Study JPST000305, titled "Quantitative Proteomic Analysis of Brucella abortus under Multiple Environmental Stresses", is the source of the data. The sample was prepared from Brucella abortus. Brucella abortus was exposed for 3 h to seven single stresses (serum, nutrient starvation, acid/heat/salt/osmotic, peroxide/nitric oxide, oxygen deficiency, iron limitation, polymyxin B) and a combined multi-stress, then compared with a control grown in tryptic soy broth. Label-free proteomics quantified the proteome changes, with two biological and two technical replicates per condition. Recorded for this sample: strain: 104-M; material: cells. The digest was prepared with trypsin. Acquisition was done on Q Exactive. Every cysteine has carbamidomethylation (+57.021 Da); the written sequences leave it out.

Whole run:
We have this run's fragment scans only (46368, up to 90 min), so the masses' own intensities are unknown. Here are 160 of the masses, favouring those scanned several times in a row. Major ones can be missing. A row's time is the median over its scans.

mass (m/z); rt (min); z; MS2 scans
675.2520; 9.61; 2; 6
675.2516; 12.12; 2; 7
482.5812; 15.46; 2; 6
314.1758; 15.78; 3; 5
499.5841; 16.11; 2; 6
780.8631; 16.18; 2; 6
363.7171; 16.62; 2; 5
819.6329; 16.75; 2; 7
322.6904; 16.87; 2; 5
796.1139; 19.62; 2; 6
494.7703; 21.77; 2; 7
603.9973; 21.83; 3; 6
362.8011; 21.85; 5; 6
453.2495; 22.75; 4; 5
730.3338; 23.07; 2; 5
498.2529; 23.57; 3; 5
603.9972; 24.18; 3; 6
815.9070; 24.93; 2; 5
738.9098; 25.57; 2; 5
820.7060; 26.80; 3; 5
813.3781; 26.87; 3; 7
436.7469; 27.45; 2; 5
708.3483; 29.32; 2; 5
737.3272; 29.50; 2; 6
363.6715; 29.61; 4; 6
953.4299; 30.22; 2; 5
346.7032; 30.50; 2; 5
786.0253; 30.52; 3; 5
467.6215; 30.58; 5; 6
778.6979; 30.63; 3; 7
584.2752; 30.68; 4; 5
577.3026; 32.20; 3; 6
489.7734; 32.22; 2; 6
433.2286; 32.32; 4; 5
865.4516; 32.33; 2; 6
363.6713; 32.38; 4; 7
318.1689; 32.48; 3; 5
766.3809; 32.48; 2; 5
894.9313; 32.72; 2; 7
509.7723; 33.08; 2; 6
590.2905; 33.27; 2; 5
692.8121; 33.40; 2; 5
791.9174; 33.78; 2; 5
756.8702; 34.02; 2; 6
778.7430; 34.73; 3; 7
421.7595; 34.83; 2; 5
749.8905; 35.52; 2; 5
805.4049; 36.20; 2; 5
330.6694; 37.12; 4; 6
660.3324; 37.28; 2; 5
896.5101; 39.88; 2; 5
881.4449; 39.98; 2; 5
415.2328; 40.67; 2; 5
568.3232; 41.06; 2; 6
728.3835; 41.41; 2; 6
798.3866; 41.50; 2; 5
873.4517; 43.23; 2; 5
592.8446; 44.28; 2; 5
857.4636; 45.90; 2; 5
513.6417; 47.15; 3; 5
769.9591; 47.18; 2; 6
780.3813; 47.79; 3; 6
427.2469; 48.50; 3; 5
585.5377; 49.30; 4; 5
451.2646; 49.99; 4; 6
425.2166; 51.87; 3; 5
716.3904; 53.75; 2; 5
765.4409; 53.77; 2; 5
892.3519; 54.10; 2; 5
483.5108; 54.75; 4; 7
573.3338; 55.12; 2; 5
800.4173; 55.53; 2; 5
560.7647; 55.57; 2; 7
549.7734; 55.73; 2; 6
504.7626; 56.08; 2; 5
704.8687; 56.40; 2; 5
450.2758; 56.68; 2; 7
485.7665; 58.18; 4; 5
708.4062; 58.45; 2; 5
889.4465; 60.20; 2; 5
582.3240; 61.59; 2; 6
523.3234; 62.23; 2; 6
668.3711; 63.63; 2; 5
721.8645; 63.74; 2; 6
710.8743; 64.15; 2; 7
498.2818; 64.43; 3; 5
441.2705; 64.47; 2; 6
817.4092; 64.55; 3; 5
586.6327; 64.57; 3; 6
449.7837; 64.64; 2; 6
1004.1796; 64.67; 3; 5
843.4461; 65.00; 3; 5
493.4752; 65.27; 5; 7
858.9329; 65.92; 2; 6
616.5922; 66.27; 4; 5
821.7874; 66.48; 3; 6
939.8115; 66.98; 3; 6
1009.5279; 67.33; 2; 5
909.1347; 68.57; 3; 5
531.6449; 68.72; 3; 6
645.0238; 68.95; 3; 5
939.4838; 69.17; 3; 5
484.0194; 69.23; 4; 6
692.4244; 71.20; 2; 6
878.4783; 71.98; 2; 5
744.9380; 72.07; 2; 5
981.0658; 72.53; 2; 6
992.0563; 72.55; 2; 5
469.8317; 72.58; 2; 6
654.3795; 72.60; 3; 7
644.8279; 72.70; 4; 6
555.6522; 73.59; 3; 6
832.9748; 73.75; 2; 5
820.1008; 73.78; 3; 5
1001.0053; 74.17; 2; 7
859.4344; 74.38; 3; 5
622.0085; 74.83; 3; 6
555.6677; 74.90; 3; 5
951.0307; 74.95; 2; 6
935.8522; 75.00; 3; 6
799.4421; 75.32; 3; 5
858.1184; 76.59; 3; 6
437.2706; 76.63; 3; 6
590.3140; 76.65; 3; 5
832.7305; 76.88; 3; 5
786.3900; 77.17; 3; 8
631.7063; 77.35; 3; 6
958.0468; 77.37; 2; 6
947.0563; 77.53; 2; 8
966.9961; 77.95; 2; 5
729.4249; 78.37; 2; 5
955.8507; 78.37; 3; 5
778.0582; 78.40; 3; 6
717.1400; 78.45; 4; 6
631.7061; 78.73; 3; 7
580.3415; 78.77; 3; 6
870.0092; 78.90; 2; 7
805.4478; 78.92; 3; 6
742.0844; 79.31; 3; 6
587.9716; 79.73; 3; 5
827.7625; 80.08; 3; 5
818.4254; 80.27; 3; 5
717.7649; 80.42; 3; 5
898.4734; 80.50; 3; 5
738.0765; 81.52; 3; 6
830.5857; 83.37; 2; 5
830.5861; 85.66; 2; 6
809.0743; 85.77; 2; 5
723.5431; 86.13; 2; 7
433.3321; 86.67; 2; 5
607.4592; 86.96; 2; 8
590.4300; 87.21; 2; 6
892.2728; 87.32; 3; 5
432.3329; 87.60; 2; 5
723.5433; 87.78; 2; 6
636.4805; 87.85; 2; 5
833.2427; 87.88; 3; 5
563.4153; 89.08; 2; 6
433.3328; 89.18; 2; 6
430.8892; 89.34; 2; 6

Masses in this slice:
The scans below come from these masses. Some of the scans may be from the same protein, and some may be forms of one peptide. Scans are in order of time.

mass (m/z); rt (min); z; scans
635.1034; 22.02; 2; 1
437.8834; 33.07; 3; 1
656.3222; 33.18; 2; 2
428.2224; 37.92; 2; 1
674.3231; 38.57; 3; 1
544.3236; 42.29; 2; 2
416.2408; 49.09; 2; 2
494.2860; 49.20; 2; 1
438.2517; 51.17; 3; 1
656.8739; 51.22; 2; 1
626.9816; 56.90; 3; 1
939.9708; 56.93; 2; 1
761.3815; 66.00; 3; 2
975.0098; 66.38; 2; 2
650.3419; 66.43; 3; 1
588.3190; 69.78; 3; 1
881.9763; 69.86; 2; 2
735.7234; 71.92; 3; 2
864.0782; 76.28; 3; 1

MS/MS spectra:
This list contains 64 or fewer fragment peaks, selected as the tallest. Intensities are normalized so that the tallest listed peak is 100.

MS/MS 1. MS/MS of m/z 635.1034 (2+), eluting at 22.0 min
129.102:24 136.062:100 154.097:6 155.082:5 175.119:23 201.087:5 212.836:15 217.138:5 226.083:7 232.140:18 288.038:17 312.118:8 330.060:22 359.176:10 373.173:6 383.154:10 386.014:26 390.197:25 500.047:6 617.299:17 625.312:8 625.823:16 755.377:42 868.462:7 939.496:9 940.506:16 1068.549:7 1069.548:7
Assigned peaks: no assignments
ID: no peptide assigned

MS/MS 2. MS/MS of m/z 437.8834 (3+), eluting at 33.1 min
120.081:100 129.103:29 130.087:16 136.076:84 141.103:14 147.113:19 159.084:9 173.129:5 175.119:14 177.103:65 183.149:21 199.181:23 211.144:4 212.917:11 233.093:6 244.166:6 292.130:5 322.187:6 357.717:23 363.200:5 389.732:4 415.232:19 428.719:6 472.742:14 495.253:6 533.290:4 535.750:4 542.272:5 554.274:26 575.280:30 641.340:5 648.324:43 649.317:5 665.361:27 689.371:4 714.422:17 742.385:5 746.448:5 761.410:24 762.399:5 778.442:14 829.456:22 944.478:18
Assigned peaks: 147.113: y1, 714.422: y7, 357.717: y7²⁺, 829.456: y8, 415.232: y8²⁺, 944.478: y9, 472.742: y9²⁺, 554.274: y10²⁺, 129.103: y1-H2O, 130.087: y1-NH3, 177.103: a2, 183.149: internal-PL-CO, 211.144: internal-PL, 120.081: immonium F, 136.076: immonium Y
ID: GFYDN[Deamidated]GRPLGSK
Assignment confidence: good
Lower-ranked matches: nothing close

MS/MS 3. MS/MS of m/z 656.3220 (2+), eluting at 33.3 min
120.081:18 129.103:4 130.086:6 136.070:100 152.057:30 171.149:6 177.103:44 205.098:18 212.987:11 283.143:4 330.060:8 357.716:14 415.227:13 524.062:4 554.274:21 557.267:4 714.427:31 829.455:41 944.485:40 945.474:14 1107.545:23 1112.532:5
The same neutral mass as scan 2, at another charge and at about the same time. Recurring here: that scan's y7, y7²⁺, y8, y8²⁺, y9 and y10²⁺.
Assigned peaks: 714.427: y7, 357.716: y7²⁺, 829.455: y8, 415.227: y8²⁺, 944.485: y9, 1107.545: y10, 554.274: y10²⁺, 205.098: b2, 129.103: y1-H2O, 130.086: y1-NH3, 177.103: a2, 120.081: immonium F
ID: GFYDN[Deamidated]GRPLGSK
Assignment confidence: good
Lower-ranked matches: nothing close

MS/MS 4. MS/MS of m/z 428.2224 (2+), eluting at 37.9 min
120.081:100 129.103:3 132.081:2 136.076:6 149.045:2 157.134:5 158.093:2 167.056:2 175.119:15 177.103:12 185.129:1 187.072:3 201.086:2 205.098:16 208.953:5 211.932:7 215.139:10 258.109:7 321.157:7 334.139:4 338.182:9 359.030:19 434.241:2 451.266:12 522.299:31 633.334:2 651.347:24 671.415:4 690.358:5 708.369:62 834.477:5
Assigned peaks: 175.119: y1, 338.182: y2, 451.266: y3, 522.299: y4, 651.347: y5, 708.369: y6, 205.098: b2, 334.139: b3, 158.093: y1-NH3, 321.157: y2-NH3, 434.241: y3-NH3, 633.334: y5-H2O, 690.358: y6-H2O, 177.103: a2, 157.134: internal-AL-CO, 185.129: internal-AL, 187.072: internal-GE, 201.086: internal-EA, 258.109: internal-GEA, 120.081: immonium F, 136.076: immonium Y
ID: FGEALYR
Assignment confidence: firm
Lower-ranked matches: nothing close

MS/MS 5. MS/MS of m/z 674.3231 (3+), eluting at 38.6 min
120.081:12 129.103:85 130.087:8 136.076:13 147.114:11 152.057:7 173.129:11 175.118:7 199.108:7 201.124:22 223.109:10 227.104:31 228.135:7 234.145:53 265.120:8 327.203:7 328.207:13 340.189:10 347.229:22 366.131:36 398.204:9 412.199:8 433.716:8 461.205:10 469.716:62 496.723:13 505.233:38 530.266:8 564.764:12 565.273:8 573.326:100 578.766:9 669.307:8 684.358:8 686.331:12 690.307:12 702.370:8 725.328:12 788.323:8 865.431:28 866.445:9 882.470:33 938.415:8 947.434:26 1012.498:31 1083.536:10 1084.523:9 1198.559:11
Assigned peaks: 147.114: y1, 234.145: y2, 347.229: y3, 573.326: y5, 702.370: y6, 865.431: y7, 1012.498: y8, 1083.536: y9, 1198.559: y10, 686.331: b6, 412.199: b7²⁺, 938.415: b8, 469.716: b8²⁺, 505.233: b9²⁺, 578.766: b10²⁺, 129.103: y1-H2O, 130.087: y1-NH3, 684.358: y6-H2O, 669.307: b6-NH3, 461.205: b8-NH3²⁺, 496.723: b9-NH3²⁺, 173.129: internal-IS-CO, 199.108: internal-EP-CO, 201.124: internal-IS, 227.104: internal-EP, 340.189: internal-PEI, 120.081: immonium F, 136.076: immonium Y
ID: KLEEGEHDAFYEPEISK
Assignment confidence: firm
Lower-ranked matches: nothing close

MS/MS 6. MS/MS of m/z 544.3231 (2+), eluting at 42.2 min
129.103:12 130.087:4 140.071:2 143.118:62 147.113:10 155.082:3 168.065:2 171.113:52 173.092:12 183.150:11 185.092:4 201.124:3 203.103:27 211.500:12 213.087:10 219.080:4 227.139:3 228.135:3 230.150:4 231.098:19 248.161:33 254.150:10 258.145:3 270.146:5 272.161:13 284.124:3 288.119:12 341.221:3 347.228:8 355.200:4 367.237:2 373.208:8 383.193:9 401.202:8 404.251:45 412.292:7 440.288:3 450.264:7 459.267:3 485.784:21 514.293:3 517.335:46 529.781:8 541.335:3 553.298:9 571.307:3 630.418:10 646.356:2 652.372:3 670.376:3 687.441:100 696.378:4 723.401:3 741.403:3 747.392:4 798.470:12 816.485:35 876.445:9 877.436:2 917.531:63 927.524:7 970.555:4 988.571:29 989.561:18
Assigned peaks: 147.113: y1, 248.161: y2, 347.228: y3, 404.251: y4, 517.335: y5, 630.418: y6, 687.441: y7, 816.485: y8, 917.531: y9, 459.267: y9²⁺, 988.571: y10, 171.113: b2, 272.161: b3, 401.202: b4, 571.307: b6, 129.103: y1-H2O, 130.087: y1-NH3, 230.150: y2-H2O, 798.470: y8-H2O, 450.264: y9-H2O²⁺, 970.555: y10-H2O, 485.784: y10-H2O²⁺, 254.150: b3-H2O, 383.193: b4-H2O, 553.298: b6-H2O, 723.401: b8-H2O, 143.118: a2, 373.208: a4, 155.082: internal-AT-H2O, 173.092: internal-AT, 201.124: internal-VT, 203.103: internal-TE-CO, 213.087: internal-TE-H2O, 231.098: internal-TE, 258.145: internal-GVT, 288.119: internal-TEG, 341.221: internal-GILG
ID: VATEGILGVTK
Assignment confidence: firm
Lower-ranked matches: nothing close

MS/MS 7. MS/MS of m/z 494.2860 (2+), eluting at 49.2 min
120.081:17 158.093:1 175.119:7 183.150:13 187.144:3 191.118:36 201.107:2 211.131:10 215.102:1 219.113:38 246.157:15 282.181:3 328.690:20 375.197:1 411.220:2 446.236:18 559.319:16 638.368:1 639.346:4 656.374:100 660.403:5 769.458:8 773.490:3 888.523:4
Assigned peaks: 175.119: y1, 246.157: y2, 375.197: y3, 446.236: y4, 559.319: y5, 656.374: y6, 328.690: y6²⁺, 769.458: y7, 219.113: b2, 158.093: y1-NH3, 638.368: y6-H2O, 639.346: y6-NH3, 191.118: a2, 282.181: internal-PLA, 120.081: immonium F
ID: AFIPLAEAR
Assignment confidence: firm
Lower-ranked matches: nothing close

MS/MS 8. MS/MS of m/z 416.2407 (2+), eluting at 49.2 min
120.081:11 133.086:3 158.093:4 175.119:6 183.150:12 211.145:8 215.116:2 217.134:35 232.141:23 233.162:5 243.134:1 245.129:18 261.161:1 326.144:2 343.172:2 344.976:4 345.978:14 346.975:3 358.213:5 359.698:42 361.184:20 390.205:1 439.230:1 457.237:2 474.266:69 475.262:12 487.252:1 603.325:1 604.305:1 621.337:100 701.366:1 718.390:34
Assigned peaks: 175.119: y1, 232.141: y2, 361.184: y3, 474.266: y4, 621.337: y5, 718.390: y6, 359.698: y6²⁺, 211.145: b2, 358.213: b3, 158.093: y1-NH3, 215.116: y2-NH3, 343.172: y3-H2O, 457.237: y4-NH3, 603.325: y5-H2O, 604.305: y5-NH3, 701.366: y6-NH3, 183.150: a2, 217.134: internal-PF-CO, 243.134: internal-LE, 245.129: internal-PF, 261.161: internal-FL, 390.205: internal-FLE, 120.081: immonium F
ID: LPFLEGR
Assignment confidence: firm
Lower-ranked matches: nothing close

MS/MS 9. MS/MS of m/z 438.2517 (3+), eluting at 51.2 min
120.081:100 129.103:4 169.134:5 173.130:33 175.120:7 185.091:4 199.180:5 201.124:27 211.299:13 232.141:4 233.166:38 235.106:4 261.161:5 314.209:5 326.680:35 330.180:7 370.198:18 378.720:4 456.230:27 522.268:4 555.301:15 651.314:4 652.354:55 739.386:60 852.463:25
Assigned peaks: 175.120: y1, 232.141: y2, 456.230: y4, 555.301: y5, 652.354: y6, 326.680: y6²⁺, 739.386: y7, 370.198: y7²⁺, 852.463: y8, 261.161: b2, 330.180: b3-H2O, 233.166: a2, 173.130: internal-SL-CO, 185.091: internal-SP, 201.124: internal-SL, 235.106: internal-FS, 314.209: internal-SLI, 120.081: immonium F
ID: LFSLISPVSHGR
Assignment confidence: firm
Lower-ranked matches: nothing close

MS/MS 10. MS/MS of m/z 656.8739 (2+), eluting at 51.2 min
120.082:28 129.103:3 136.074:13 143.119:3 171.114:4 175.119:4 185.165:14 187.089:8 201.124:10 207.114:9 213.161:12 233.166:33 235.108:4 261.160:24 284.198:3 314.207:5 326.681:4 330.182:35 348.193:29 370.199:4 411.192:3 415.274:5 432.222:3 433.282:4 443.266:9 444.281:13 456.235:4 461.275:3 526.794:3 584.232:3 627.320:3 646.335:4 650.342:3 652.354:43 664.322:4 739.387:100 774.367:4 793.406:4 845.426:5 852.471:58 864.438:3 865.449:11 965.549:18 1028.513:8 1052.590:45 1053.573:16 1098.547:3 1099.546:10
Same neutral mass as scan 9, in a different charge state and at about the same time. Recurring here: that scan's b2, y1, y4, y6, y6²⁺, y7, y7²⁺ and y8.
Assigned peaks: 175.119: y1, 456.235: y4, 652.354: y6, 326.681: y6²⁺, 739.387: y7, 370.199: y7²⁺, 852.471: y8, 965.549: y9, 1052.590: y10, 526.794: y10²⁺, 261.160: b2, 348.193: b3, 461.275: b4, 330.182: b3-H2O, 443.266: b4-H2O, 233.166: a2, 433.282: a4, 201.124: internal-SL, 207.114: internal-FS-CO, 235.108: internal-FS, 314.207: internal-SLI, 120.082: immonium F
ID: LFSLISPVSHGR
Assignment confidence: firm
Lower-ranked matches: nothing close

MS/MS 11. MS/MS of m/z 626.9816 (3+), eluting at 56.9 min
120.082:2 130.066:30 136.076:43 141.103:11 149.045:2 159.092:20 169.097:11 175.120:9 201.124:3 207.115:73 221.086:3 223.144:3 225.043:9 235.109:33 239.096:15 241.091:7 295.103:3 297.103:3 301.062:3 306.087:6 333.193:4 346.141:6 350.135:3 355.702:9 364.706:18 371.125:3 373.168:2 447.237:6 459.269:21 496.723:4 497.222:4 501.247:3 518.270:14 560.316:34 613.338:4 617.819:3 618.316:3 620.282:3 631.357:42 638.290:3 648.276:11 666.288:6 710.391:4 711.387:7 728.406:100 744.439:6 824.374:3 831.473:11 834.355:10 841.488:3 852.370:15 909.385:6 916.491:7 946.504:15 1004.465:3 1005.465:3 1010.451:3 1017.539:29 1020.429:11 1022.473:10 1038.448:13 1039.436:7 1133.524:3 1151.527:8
Assigned peaks: 175.120: y1, 459.269: y5, 560.316: y6, 631.357: y7, 728.406: y8, 364.706: y8²⁺, 841.488: y9, 666.288: b6, 852.370: b7, 1038.448: b8, 1151.527: b9, 613.338: y7-H2O, 710.391: y8-H2O, 711.387: y8-NH3, 355.702: y8-H2O²⁺, 648.276: b6-H2O, 834.355: b7-H2O, 1020.429: b8-H2O, 1133.524: b9-H2O, 638.290: a6, 824.374: a7, 1010.451: a8, 141.103: internal-PA-CO, 169.097: internal-PA, 373.168: internal-WW, 159.092: immonium W
ID: EGDVQHWWLPATGAGVR
Assignment confidence: firm
Lower-ranked matches: nothing close
Likely co-fragmented peptide: AYADSIIANWK [z=2] - 235.109: b2, 333.193: y2, 447.237: y3, 518.270: y4, 744.439: y6, 831.473: y7, 946.504: y8, 1017.539: y9

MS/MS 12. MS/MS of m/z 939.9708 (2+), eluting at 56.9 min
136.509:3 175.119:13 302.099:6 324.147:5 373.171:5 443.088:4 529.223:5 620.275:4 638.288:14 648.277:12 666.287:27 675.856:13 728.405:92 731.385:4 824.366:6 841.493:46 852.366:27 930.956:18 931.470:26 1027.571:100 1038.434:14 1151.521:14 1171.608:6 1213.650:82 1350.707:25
The same neutral mass as scan 11, in a different charge state and at about the same time. Recurring here: that scan's b6, b7, b8, b9, y1, y8 and y9.
Assigned peaks: 175.119: y1, 728.405: y8, 841.493: y9, 1027.571: y10, 1213.650: y11, 1350.707: y12, 675.856: y12²⁺, 302.099: b3, 529.223: b5, 666.287: b6, 852.366: b7, 1038.434: b8, 1151.521: b9, 648.277: b6-H2O, 638.288: a6, 824.366: a7, 930.956: precursor-H2O²⁺, 324.147: internal-HW
ID: EGDVQHWWLPATGAGVR
Assignment confidence: good
Lower-ranked matches: nothing close

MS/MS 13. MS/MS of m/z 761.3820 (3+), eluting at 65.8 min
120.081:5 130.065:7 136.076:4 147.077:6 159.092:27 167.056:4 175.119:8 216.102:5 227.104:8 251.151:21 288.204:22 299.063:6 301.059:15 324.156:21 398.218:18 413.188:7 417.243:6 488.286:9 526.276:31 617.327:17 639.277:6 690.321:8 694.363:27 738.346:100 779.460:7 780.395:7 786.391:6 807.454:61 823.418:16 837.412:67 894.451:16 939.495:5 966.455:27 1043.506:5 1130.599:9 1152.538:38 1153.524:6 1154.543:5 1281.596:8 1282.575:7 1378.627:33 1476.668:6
Assigned peaks: 175.119: y1, 288.204: y2, 417.243: y3, 488.286: y4, 617.327: y5, 780.395: y6, 837.412: y7, 966.455: y8, 1152.538: y9, 1281.596: y10, 1378.627: y11, 738.346: y12²⁺, 251.151: b2, 398.218: b3, 526.276: b4, 694.363: b6, 807.454: b7, 1130.599: b10, 779.460: a7, 227.104: internal-PE, 324.156: internal-PPE, 639.277: internal-PPEWE, 120.081: immonium F, 136.076: immonium Y, 159.092: immonium W
ID: LHFQPALPPEWEGYEAELR
Assignment confidence: firm
Lower-ranked matches: nothing close

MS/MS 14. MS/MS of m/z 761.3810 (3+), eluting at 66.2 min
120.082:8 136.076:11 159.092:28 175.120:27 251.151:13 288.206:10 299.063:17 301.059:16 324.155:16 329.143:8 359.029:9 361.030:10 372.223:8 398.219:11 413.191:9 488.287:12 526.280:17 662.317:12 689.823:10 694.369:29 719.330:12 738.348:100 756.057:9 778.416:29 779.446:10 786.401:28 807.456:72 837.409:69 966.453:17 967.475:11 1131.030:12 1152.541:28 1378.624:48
The same precursor as scan 13 and at about the same time. Shared peaks include that scan's y1, y2, y4, y7, y8, y9, y11 and y12²⁺.
Assigned peaks: 175.120: y1, 288.206: y2, 488.287: y4, 837.409: y7, 966.453: y8, 1152.541: y9, 1378.624: y11, 689.823: y11²⁺, 738.348: y12²⁺, 251.151: b2, 398.219: b3, 526.280: b4, 694.369: b6, 807.456: b7, 324.155: internal-PPE, 120.082: immonium F, 136.076: immonium Y, 159.092: immonium W
ID: LHFQPALPPEWEGYEAELR
Assignment confidence: firm
Lower-ranked matches: nothing close

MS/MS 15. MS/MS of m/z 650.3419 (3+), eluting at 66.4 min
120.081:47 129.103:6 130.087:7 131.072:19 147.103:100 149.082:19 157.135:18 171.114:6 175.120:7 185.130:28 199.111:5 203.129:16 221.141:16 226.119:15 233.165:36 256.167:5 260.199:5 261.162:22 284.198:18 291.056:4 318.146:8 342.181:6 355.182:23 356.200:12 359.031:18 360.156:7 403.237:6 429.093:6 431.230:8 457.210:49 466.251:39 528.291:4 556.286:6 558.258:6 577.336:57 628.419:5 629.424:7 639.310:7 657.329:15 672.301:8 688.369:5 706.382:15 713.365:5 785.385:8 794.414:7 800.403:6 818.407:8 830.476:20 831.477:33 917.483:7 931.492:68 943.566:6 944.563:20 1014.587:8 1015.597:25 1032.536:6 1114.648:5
Assigned peaks: 260.199: y2, 577.336: y5, 706.382: y6, 931.492: y8, 466.251: y8²⁺, 1032.536: y9, 794.414: y14²⁺, 261.162: b2, 818.407: b7, 917.483: b8, 129.103: y1-H2O, 130.087: y1-NH3, 688.369: y6-H2O, 800.403: b7-H2O, 233.165: a2, 318.146: internal-PGY, 342.181: internal-PPF, 360.156: internal-PFD, 431.230: internal-PGYI, 457.210: internal-PPFD, 657.329: internal-PPFDVT, 672.301: internal-PQEPGY, 120.081: immonium F
ID: LFTPPFDVTPQEPGYIK
Assignment confidence: firm
Lower-ranked matches: nothing close
Likely co-fragmented peptide: ALVALSDGLALVR [z=2] - 175.120: y1, 185.130: b2, 284.198: b3, 628.419: y6, 830.476: y8, 943.566: y9

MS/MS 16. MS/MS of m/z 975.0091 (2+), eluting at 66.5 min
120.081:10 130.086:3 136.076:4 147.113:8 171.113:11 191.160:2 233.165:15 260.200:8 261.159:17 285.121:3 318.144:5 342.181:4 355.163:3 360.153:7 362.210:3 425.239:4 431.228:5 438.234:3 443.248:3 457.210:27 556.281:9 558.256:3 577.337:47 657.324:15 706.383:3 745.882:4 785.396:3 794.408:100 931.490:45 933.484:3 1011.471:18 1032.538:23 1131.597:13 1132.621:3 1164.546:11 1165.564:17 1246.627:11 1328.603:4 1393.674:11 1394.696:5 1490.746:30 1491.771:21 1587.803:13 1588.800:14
Same neutral mass as scan 15, at another charge and at about the same time. Shared peaks include scan 15's b2, y2, y5, y6, y8, y9 and y14²⁺.
Assigned peaks: 147.113: y1, 260.200: y2, 577.337: y5, 706.383: y6, 931.490: y8, 1032.538: y9, 1131.597: y10, 1246.627: y11, 1490.746: y13, 745.882: y13²⁺, 1587.803: y14, 794.408: y14²⁺, 261.159: b2, 362.210: b3, 130.086: y1-NH3, 785.396: y14-H2O²⁺, 233.165: a2, 318.144: internal-PGY, 342.181: internal-PPF, 355.163: internal-PQE, 360.153: internal-PFD, 431.228: internal-PGYI, 457.210: internal-PPFD, 556.281: internal-PPFDV, 657.324: internal-PPFDVT, 120.081: immonium F, 136.076: immonium Y, 1588.800: y14 13C
ID: LFTPPFDVTPQEPGYIK
Assignment confidence: firm
Lower-ranked matches: nothing close

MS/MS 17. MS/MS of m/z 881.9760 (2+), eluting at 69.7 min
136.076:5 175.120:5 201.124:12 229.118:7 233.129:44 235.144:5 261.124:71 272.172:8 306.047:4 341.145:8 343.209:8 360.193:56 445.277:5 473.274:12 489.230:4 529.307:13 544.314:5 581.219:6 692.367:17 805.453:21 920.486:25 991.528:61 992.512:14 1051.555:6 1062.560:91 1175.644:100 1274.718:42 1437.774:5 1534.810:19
Assigned peaks: 175.120: y1, 272.172: y2, 343.209: y3, 529.307: y5, 692.367: y6, 805.453: y7, 920.486: y8, 991.528: y9, 1062.560: y10, 1175.644: y11, 1274.718: y12, 1437.774: y13, 1534.810: y14, 229.118: b2, 489.230: b4, 201.124: a2, 233.129: internal-PY-CO, 261.124: internal-PY, 360.193: internal-PYV, 473.274: internal-PYVI, 544.314: internal-PYVIA, 136.076: immonium Y
ID: VEPYVIAADIYSVAPR
Assignment confidence: firm
Lower-ranked matches: nothing close

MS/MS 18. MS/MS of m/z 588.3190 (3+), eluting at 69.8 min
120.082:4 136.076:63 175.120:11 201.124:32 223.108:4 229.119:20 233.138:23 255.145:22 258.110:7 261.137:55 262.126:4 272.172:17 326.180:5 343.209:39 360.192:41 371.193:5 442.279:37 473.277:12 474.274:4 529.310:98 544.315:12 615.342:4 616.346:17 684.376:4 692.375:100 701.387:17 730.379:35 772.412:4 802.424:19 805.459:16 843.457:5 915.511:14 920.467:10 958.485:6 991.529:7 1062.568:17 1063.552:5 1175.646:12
Same neutral mass as scan 17, in a different charge state and at about the same time. Recurring here: scan 17's y2, y3, y5, y6, y7, y9, y10 and y11.
Assigned peaks: 175.120: y1, 272.172: y2, 343.209: y3, 442.279: y4, 529.310: y5, 692.375: y6, 805.459: y7, 991.529: y9, 1062.568: y10, 1175.646: y11, 229.119: b2, 701.387: b6, 843.457: b8, 958.485: b9, 255.145: y2-NH3, 326.180: y3-NH3, 201.124: a2, 258.110: internal-AAD, 360.192: internal-PYV, 371.193: internal-IAAD, 473.277: internal-PYVI, 544.315: internal-PYVIA, 136.076: immonium Y
ID: VEPYVIAADIYSVAPR
Assignment confidence: firm
Lower-ranked matches: nothing close

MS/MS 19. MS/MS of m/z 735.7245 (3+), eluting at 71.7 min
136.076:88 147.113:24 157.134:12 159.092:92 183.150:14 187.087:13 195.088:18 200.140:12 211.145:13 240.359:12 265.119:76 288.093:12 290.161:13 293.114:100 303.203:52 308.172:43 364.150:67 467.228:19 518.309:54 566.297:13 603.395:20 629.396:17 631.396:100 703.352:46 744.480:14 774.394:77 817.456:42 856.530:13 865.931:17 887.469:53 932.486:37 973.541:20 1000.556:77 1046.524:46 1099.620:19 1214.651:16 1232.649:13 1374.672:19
Assigned peaks: 147.113: y1, 303.203: y3, 629.396: y6, 817.456: y8, 932.486: y9, 1046.524: y10, 195.088: b2, 308.172: b3, 518.309: b5, 631.396: b6, 744.480: b7, 973.541: b10, 290.161: b3-H2O, 603.395: a6, 183.150: internal-LP-CO, 211.145: internal-LP, 159.092: immonium W
ID: HGLPLILGGDWNDGMNLVGVK
Assignment confidence: firm
Lower-ranked matches: nothing close
Likely co-fragmented peptide: YEAIADGLCDVLLAHVYER [z=3] - 293.114: b2, 364.150: b3, 467.228: y3, 566.297: y4, 703.352: y5, 774.394: y6, 887.469: y7, 1000.556: y8, 1099.620: y9, 1214.651: y10

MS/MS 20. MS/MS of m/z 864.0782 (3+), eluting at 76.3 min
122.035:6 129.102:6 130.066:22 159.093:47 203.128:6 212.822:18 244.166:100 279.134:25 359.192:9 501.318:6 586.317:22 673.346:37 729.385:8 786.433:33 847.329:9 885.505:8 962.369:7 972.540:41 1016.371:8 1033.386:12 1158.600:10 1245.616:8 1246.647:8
Assigned peaks: 244.166: y2, 359.192: y3, 586.317: y6, 673.346: y7, 786.433: y8, 885.505: y9, 972.540: y10, 1158.600: y11, 847.329: b7, 962.369: b8, 1033.386: b9, 129.102: y1-H2O, 1016.371: b9-NH3, 159.093: immonium W
ID: NSDECQIDAIAQSWSVLSGVADPK
Assignment confidence: good
Lower-ranked matches: nothing close

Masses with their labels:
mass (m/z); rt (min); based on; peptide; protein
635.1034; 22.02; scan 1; no label; -
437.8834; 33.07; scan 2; GFYDN[Deamidated]GRPLGSK; Cyclic beta 1-2 glucan synthetase (Q57FR0)
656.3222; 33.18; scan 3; GFYDN[Deamidated]GRPLGSK; Cyclic beta 1-2 glucan synthetase (Q57FR0)
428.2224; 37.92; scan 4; FGEALYR; Cyclic beta 1-2 glucan synthetase (Q57FR0)
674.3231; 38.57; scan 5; KLEEGEHDAFYEPEISK; Cyclic beta 1-2 glucan synthetase (Q57FR0)
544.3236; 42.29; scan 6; VATEGILGVTK; Cyclic beta 1-2 glucan synthetase (Q57FR0)
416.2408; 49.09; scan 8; LPFLEGR; Cyclic beta 1-2 glucan synthetase (Q57FR0)
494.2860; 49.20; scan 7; AFIPLAEAR; Cyclic beta 1-2 glucan synthetase (Q57FR0)
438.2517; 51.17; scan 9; LFSLISPVSHGR; Cyclic beta 1-2 glucan synthetase (Q57FR0)
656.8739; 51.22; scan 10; LFSLISPVSHGR; Cyclic beta 1-2 glucan synthetase (Q57FR0)
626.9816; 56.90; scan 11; EGDVQHWWLPATGAGVR; Cyclic beta 1-2 glucan synthetase (Q57FR0)
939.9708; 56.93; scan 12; EGDVQHWWLPATGAGVR; Cyclic beta 1-2 glucan synthetase (Q57FR0)
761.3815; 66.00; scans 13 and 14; LHFQPALPPEWEGYEAELR; Cyclic beta 1-2 glucan synthetase (Q57FR0)
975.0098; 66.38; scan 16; LFTPPFDVTPQEPGYIK; Cyclic beta 1-2 glucan synthetase (Q57FR0)
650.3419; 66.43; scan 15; LFTPPFDVTPQEPGYIK; Cyclic beta 1-2 glucan synthetase (Q57FR0)
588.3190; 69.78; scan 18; VEPYVIAADIYSVAPR; Cyclic beta 1-2 glucan synthetase (Q57FR0)
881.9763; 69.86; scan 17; VEPYVIAADIYSVAPR; Cyclic beta 1-2 glucan synthetase (Q57FR0)
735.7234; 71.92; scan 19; HGLPLILGGDWNDGMNLVGVK; Cyclic beta 1-2 glucan synthetase (Q57FR0)
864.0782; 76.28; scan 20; NSDECQIDAIAQSWSVLSGVADPK; Cyclic beta 1-2 glucan synthetase (Q57FR0)

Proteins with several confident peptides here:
- Scans 2, 3, 4, 5, 6, 7, 8, 9, 10, 11, 12, 13, 14, 15, 16, 17, 18, 19 and 20: 13 peptides of Cyclic beta 1-2 glucan synthetase (BruAb1_0108, Q57FR0). These scans cover residues 2450-2466, 2497-2520, 2543-2563, 2581-2589, 2622-2657, 2680-2696, 2732-2743, 2750-2765, 2784-2794 and 2799-2824 of its 2867 residues.